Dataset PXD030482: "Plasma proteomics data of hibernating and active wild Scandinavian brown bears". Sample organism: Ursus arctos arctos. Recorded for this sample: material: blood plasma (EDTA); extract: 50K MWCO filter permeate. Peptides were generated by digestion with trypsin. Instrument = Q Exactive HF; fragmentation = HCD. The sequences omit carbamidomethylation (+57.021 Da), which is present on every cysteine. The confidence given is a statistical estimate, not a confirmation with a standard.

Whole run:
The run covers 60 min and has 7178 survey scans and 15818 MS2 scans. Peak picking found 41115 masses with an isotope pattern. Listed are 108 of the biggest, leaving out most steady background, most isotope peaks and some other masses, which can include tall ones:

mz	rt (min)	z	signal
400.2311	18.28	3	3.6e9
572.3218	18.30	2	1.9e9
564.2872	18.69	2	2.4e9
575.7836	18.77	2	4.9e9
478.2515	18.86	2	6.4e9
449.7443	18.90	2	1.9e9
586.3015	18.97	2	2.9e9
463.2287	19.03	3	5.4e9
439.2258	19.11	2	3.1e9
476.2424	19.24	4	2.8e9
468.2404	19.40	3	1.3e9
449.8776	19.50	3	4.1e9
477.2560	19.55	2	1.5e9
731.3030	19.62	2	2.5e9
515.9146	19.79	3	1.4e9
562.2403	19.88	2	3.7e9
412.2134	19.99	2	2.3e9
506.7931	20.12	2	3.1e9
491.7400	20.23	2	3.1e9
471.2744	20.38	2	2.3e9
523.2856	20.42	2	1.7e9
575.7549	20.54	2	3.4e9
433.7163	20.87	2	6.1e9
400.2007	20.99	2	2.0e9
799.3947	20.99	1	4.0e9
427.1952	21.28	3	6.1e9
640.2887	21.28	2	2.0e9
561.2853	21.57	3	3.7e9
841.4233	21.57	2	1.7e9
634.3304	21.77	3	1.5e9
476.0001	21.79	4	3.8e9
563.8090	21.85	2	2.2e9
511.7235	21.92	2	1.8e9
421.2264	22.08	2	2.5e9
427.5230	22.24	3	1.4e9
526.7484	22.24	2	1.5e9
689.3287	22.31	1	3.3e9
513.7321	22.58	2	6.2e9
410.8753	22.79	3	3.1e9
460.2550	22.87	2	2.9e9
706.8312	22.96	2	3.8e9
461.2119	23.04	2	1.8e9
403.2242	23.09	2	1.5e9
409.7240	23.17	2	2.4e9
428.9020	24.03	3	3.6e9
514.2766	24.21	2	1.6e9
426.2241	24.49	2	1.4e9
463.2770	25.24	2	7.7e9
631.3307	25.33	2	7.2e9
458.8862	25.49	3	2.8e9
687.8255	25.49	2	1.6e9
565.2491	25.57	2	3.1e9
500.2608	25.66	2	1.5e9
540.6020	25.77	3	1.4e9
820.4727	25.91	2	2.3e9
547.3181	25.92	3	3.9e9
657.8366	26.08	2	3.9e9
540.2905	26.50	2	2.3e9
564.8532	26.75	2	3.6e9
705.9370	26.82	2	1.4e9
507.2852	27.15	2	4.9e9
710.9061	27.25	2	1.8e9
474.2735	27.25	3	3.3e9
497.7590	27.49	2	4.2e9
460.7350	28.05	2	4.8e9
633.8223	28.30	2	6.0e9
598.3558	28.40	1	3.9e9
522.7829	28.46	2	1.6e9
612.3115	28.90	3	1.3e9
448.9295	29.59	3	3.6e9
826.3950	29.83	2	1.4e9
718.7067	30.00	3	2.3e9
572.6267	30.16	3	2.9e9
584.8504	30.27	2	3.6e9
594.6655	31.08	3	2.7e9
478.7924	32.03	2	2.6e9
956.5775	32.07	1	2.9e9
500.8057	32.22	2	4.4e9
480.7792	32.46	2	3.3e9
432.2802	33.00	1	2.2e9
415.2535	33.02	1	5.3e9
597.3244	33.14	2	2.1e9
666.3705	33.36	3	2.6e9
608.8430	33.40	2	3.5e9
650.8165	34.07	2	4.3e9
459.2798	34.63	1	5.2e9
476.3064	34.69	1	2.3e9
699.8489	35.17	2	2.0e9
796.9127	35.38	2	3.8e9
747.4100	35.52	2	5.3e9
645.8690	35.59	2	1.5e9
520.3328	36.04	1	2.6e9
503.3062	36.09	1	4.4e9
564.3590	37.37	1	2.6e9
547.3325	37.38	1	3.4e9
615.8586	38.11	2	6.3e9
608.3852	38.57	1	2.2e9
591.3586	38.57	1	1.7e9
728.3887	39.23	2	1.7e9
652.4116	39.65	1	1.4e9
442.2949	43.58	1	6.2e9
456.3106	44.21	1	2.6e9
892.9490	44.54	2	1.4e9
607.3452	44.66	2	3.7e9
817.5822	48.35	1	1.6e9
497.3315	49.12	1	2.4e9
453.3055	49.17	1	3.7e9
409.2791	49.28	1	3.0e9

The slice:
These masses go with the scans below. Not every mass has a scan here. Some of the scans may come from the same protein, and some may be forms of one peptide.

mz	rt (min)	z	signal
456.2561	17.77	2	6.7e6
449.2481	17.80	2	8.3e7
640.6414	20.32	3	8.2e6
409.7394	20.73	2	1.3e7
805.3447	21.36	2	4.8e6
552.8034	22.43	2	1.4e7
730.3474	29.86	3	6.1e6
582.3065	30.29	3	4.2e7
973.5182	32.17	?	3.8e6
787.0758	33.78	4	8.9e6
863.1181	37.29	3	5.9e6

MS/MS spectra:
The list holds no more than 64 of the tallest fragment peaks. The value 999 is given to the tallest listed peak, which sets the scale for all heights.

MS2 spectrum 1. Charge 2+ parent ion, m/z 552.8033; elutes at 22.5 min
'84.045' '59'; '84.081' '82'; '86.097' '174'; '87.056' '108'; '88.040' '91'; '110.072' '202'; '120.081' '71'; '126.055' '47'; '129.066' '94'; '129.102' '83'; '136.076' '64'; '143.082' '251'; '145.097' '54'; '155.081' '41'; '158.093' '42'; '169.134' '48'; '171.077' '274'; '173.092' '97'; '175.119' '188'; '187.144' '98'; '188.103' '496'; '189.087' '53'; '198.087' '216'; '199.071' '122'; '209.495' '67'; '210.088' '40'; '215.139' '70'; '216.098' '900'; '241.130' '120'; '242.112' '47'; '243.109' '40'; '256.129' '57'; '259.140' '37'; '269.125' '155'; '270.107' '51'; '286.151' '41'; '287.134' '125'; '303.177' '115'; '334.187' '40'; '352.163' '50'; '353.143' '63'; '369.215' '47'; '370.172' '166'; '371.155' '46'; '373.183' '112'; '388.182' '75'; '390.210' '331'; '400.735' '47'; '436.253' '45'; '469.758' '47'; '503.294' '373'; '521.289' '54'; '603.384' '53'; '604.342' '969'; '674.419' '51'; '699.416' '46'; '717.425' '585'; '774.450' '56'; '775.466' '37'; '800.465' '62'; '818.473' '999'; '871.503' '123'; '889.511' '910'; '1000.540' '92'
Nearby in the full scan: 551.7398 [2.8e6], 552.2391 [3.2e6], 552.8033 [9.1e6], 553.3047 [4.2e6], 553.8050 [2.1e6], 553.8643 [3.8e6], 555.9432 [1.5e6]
Assigned peaks: y1 +R = 175.119, y3 +GA = 303.177, y4 +S = 390.210, y5 +I = 503.294, y6 +T = 604.342, y7 +L = 717.425, y8 +T = 818.473, y9 +A = 889.511, b2 +NT = 216.098, b3 +A = 287.134, b4 +T = 388.182, y1-NH3 = 158.093, y3-NH3 = 286.151, y4-NH3 = 373.183, y7-H2O = 699.416, y8-H2O = 800.465, y8-H2O^2+ = 400.735, y9-H2O = 871.503, y9-H2O^2+ = 436.253, b2-H2O = 198.087, b2-NH3 = 199.071, b3-H2O = 269.125, b3-NH3 = 270.107, b4-H2O = 370.172, b4-NH3 = 371.155, a1 = 87.056, a2 = 188.103, a3 = 259.140, GA internal = 129.066, TA-CO internal = 145.097, TA-H2O internal = 155.081, TA internal = 173.092, TL-CO internal = 187.144, TL internal = 215.139, imm L/I = 86.097
Best candidate: NTATLTISGAR
Probability: 99%
Protein: Ig-like domain-containing protein (A0A452RK16, Ursus americanus)

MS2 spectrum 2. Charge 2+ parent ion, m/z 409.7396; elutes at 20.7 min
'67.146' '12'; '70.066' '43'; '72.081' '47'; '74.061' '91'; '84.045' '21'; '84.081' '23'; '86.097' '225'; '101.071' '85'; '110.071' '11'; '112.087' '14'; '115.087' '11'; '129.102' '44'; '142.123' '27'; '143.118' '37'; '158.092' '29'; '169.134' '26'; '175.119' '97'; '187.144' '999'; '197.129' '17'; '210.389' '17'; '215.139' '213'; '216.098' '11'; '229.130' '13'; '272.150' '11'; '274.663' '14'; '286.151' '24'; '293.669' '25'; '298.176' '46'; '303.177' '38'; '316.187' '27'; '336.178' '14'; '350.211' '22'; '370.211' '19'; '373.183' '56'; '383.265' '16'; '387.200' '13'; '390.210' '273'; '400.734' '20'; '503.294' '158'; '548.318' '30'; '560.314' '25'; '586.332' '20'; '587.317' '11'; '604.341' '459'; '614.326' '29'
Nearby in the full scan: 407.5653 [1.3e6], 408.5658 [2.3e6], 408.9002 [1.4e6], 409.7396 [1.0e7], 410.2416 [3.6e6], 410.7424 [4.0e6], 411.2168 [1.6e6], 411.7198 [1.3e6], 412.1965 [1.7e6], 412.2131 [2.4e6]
Relative to scan 1, this peptide measures about 286.13 Da lighter. Recurring here: scan 1's y1, y3, y4, y5 and y6.
Assigned peaks: y1 +R = 175.119, y3 +GA = 303.177, y4 +S = 390.210, y5 +I = 503.294, y6 +T = 604.341, b2 +TL = 215.139, b3 +T = 316.187, y1-NH3 = 158.092, y2-NH3 = 229.130, y3-NH3 = 286.151, y4-NH3 = 373.183, y6-H2O = 586.332, y6-NH3 = 587.317, y6-H2O^2+ = 293.669, y7-H2O^2+ = 350.211, b2-H2O = 197.129, b3-H2O = 298.176, a1 = 74.061, a2 = 187.144, prec-H2O^2+ = 400.734, SGA internal = 216.098, imm L/I = 86.097, imm R-NH3 = 112.087
Best candidate: TLTISGAR
Probability: 99%
Protein: Ig-like domain-containing protein (A0A452RK16, Ursus americanus)

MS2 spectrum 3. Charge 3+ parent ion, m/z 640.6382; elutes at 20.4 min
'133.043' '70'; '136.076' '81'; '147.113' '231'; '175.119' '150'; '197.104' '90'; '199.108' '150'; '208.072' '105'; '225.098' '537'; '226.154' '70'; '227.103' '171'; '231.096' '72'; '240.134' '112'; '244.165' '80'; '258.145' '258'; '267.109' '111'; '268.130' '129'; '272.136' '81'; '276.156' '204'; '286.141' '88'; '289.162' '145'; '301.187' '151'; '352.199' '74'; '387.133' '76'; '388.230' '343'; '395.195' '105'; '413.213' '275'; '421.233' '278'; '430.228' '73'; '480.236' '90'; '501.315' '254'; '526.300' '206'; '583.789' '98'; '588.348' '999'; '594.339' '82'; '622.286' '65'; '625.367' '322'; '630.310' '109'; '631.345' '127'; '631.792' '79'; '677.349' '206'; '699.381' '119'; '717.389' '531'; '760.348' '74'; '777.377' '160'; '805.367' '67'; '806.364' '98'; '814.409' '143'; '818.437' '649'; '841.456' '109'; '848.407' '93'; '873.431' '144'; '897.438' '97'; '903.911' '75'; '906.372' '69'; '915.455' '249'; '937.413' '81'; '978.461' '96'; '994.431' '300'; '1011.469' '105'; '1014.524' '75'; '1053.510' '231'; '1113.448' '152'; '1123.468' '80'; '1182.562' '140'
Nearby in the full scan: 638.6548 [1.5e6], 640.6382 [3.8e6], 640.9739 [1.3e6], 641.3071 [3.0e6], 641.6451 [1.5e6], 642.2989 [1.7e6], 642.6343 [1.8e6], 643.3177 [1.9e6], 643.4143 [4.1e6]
Assigned peaks: y1 +K = 147.113, y2 +E = 276.156, y7 = 677.349, y8 +H = 814.409, y9 +T = 915.455, y10 +V = 1014.524, y16^2+ = 848.407, b2 +SH = 225.098, b8 = 906.372, b11^2+ +VTH = 622.286, y2-H2O = 258.145, y9-H2O = 897.438, a2 = 197.104, imm C(cam) = 133.043
Best candidate: SHSSFSCLVTHGGSTVEK
Probability: 40%
Competing matches: other [60%]

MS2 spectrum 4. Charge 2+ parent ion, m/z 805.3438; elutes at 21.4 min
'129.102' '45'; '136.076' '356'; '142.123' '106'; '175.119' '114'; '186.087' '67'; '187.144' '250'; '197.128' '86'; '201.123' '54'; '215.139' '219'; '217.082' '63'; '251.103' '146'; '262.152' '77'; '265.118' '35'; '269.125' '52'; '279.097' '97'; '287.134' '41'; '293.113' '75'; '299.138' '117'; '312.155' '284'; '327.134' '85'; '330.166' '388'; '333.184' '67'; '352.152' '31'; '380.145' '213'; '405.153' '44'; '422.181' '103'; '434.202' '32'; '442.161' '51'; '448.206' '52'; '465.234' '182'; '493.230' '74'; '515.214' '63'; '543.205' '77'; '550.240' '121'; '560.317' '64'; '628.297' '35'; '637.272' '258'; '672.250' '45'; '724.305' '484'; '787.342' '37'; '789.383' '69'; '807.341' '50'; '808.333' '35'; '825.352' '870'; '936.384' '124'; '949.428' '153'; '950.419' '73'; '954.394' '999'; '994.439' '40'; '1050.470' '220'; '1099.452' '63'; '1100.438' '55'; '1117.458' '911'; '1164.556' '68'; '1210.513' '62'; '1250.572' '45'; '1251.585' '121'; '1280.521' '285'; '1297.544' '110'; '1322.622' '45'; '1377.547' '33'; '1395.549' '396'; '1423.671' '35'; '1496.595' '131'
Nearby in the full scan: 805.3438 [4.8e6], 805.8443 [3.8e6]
Assigned peaks: y1 +R = 175.119, y2 +S = 262.152, y3 +C = 422.181, y4 +Q = 550.240, y5 +S = 637.272, y6 +S = 724.305, y7 +T = 825.352, y8 +E = 954.394, y9 +Y = 1117.458, y10 +Y = 1280.521, y11 +D = 1395.549, y12 +T = 1496.595, b2 +IT = 215.139, b3 +D = 330.166, b4 +Y = 493.230, y3-NH3 = 405.153, y7-H2O = 807.341, y8-H2O = 936.384, y9-H2O = 1099.452, y9-NH3 = 1100.438, y11-H2O = 1377.547, b2-H2O = 197.128, b3-H2O = 312.155, a2 = 187.144, a4 = 465.234, TD internal = 217.082, DY-CO internal = 251.103, YE-CO internal = 265.118, DY internal = 279.097, YE internal = 293.113, YY-CO internal = 299.138, YY internal = 327.134, TDY internal = 380.145, DYY internal = 442.161, TDYY internal = 543.205, imm Y = 136.076
Best candidate: ITDYYETSSQCSR
Probability: 99%
Protein: Chemokine interleukin-8-like domain-containing protein (A0A452QK18, Ursus americanus)

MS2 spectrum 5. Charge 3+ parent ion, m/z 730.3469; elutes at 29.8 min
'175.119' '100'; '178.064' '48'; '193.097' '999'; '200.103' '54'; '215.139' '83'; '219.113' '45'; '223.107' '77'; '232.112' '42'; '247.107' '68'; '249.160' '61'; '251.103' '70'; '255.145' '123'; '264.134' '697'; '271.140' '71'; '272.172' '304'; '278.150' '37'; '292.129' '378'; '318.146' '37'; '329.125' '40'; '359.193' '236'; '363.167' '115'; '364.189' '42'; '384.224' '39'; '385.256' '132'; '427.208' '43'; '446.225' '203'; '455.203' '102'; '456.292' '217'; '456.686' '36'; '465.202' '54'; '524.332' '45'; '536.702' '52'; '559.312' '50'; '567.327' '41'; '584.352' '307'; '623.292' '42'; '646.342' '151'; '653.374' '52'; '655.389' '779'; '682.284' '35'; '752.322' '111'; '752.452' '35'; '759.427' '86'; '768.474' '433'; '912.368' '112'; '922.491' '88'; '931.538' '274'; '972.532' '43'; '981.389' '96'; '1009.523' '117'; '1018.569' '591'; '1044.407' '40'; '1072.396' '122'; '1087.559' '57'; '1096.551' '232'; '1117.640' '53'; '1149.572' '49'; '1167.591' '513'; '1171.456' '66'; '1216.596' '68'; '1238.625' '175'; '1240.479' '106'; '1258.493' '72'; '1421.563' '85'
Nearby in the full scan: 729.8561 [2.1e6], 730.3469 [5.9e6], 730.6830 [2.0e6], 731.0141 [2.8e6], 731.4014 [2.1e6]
Assigned peaks: y1 +R = 175.119, y2 +P = 272.172, y3 +I = 385.256, y4 +A = 456.292, y5 +Q = 584.352, y6 +A = 655.389, y7 +I = 768.474, y8 +Y = 931.538, y9 +S = 1018.569, y10 +V = 1117.640, b3 +GPY = 318.146, b4 +H = 455.203, b6 +PA = 623.292, b8 +EC = 912.368, b8^2+ = 456.686, b9 +C = 1072.396, b9^2+ = 536.702, b10 +V = 1171.456, b11 +S = 1258.493, b12 +Y = 1421.563, y2-NH3 = 255.145, y5-NH3 = 567.327, b11-H2O = 1240.479, a4 = 427.208, a9 = 1044.407, AQ internal = 200.103, SY-CO internal = 223.107, SY internal = 251.103, AQA internal = 271.140, SYI internal = 364.189, IAQA internal = 384.224
Best candidate: GPYHPAECCVSYIAQAIPR
Probability: 99%
Protein: Chemokine interleukin-8-like domain-containing protein (A0A452QK18, Ursus americanus)

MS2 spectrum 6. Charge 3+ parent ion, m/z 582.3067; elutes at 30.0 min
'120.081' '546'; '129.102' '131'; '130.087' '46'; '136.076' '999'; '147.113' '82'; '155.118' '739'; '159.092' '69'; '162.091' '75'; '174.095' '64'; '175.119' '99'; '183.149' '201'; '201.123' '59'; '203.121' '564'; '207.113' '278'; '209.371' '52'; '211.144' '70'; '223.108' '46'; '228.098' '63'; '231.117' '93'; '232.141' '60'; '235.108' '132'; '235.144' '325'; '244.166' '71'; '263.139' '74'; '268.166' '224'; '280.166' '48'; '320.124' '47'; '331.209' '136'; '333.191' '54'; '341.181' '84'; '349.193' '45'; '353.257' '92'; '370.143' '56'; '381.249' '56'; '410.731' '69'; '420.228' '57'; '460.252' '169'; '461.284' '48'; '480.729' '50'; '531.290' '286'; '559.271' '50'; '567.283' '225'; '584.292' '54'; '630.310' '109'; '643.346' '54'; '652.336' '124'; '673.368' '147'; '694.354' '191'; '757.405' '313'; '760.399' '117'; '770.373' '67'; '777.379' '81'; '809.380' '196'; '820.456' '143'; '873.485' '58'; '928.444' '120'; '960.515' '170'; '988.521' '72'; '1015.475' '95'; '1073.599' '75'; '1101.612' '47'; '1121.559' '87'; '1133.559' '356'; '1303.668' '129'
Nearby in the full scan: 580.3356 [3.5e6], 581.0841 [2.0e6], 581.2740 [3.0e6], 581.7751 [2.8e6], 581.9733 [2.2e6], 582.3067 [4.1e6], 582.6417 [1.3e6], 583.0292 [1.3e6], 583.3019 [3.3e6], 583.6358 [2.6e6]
Assigned peaks: no assignments
Best candidate: unknown

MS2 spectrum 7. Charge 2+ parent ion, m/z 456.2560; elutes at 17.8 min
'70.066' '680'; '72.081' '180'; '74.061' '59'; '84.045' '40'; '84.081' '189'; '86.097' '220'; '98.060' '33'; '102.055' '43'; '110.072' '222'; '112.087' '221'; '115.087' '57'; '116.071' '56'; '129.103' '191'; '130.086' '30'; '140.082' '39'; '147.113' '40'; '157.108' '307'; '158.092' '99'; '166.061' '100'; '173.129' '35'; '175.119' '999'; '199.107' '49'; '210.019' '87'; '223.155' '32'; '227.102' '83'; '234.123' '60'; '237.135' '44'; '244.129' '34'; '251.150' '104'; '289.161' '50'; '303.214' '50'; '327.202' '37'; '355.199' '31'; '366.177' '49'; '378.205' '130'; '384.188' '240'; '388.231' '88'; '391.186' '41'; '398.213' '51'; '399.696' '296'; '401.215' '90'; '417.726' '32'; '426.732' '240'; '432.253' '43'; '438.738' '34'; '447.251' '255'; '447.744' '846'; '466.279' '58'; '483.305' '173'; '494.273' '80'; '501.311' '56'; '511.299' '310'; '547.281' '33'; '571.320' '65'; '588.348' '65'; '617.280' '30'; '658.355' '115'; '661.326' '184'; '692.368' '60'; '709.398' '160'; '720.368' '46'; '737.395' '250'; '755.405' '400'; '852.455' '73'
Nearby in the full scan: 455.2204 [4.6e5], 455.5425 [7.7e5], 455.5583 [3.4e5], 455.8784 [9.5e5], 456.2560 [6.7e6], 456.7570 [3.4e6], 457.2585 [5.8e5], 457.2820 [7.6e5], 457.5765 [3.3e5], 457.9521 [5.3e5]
Assigned peaks: no assignments
Best candidate: none found

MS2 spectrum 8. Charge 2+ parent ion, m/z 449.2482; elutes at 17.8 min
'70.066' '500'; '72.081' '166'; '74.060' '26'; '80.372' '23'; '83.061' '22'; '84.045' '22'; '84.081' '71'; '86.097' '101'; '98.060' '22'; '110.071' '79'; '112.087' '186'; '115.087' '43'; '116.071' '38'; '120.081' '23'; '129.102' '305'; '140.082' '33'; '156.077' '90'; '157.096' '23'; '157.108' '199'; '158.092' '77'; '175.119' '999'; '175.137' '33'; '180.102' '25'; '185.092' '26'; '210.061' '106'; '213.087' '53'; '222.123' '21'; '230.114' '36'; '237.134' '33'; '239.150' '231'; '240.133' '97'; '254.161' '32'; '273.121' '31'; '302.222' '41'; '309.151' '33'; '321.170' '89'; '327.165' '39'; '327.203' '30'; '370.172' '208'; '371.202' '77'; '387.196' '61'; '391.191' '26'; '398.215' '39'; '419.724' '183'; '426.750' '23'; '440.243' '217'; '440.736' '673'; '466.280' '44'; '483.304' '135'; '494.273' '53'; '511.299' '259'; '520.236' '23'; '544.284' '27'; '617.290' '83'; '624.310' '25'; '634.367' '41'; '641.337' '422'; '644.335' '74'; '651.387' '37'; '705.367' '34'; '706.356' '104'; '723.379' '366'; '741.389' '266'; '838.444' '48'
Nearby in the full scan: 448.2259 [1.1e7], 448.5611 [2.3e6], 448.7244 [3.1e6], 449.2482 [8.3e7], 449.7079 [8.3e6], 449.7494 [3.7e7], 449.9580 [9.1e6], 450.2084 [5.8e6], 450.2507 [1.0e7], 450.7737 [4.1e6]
Assigned peaks: y1 +R = 175.119, y3 +PD = 387.196, y6 +SGI = 644.335, y7 +P = 741.389, y7^2+ = 371.202, b2 +RP = 254.161, b4 +SG = 398.215, b5 +I = 511.299, b7 +PD = 723.379, y1-H2O = 157.108, y1-NH3 = 158.092, y2-NH3 = 273.121, y3-NH3 = 370.172, b2-NH3 = 237.134, b5-NH3 = 494.273, b7-H2O = 705.367, b7-NH3 = 706.356, a5 = 483.304, prec-H2O^2+ = 440.243, prec-NH3^2+ = 440.736, PS-CO internal = 157.096, PS internal = 185.092, PD internal = 213.087, imm P = 70.066, imm L/I = 86.097, imm R-NH3 = 112.087
Best candidate: RPSGIPDR
Probability: 99%
Protein: Ig-like domain-containing protein (A0A452RK16, Ursus americanus)

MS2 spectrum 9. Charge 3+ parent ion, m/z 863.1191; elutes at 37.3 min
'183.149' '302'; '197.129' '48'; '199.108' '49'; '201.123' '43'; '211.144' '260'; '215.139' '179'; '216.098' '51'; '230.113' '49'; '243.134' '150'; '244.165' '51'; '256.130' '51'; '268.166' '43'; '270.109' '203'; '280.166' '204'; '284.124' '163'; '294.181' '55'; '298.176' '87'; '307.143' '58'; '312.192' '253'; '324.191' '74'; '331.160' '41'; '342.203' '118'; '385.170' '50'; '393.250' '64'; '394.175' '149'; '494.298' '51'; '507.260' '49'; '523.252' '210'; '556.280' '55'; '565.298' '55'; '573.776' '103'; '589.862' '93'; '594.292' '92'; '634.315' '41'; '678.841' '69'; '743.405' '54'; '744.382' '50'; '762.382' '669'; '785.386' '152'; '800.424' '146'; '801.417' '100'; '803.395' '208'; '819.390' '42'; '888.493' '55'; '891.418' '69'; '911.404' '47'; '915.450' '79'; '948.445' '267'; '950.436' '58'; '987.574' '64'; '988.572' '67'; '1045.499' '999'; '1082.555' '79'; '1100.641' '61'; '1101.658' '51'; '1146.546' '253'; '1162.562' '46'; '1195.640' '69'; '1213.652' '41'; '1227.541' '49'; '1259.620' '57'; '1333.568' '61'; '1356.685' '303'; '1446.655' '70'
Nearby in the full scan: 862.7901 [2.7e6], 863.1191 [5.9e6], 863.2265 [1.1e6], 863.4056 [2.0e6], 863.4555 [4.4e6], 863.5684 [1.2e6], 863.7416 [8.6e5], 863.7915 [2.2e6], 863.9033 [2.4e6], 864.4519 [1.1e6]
Assigned peaks: y2 +CK = 307.143, y3 +S = 394.175, y4 +I = 507.260, y5 +S = 594.292, y7 +PA = 762.382, y8 +E = 891.418, y9 +G = 948.445, y11 +TL = 1162.562, b2 +EI = 243.134, b3 +V = 342.203, b7 = 803.395, b11 = 1213.652, y13-H2O = 1356.685, y13-H2O^2+ = 678.841, b3-H2O = 324.191, b5-H2O = 556.280, b7-H2O = 785.386, b10-H2O = 1082.555, b11-H2O = 1195.640, a2 = 215.139, PAS internal = 256.130, PLS-H2O internal = 280.166, GEP internal = 284.124, TPL-H2O internal = 294.181, PLS internal = 298.176, TPL internal = 312.192, TQT internal = 331.160, EPAS internal = 385.170
Best candidate: EIVMTQTPLSLP(+15.99)VTLGEPASISCK
Probability: 99%
Protein: Ig-like domain-containing protein (A0A452TS99, Ursus maritimus)

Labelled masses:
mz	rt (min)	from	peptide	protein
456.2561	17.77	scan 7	unassigned	-
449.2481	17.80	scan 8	RPSGIPDR	Ig-like domain-containing protein (A0A452RK16)
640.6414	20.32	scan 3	SHSSFSCLVTHGGSTVEK (only a guess)	-
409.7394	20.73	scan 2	TLTISGAR	Ig-like domain-containing protein (A0A452RK16)
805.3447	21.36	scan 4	ITDYYETSSQCSR	Chemokine interleukin-8-like domain-containing protein (A0A452QK18)
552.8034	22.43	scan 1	NTATLTISGAR	Ig-like domain-containing protein (A0A452RK16)
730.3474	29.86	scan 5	GPYHPAECCVSYIAQAIPR	Chemokine interleukin-8-like domain-containing protein (A0A452QK18)
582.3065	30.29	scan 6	unassigned	-
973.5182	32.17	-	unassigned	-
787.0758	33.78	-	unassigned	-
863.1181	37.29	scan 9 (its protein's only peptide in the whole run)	EIVMTQTPLSLP(+15.99)VTLGEPASISCK	Ig-like domain-containing protein (A0A452TS99) (rests on one peptide)

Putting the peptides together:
- Scans 1, 2 and 8: 3 peptides of Ig-like domain-containing protein (A0A452RK16, Ursus americanus). These scans cover residues 110-117 and 125-135 of its 239 residues.
- Scans 4 and 5: 2 peptides of Chemokine interleukin-8-like domain-containing protein (A0A452QK18, Ursus americanus). These scans cover residues 67-85 and 88-100 of its 133 residues.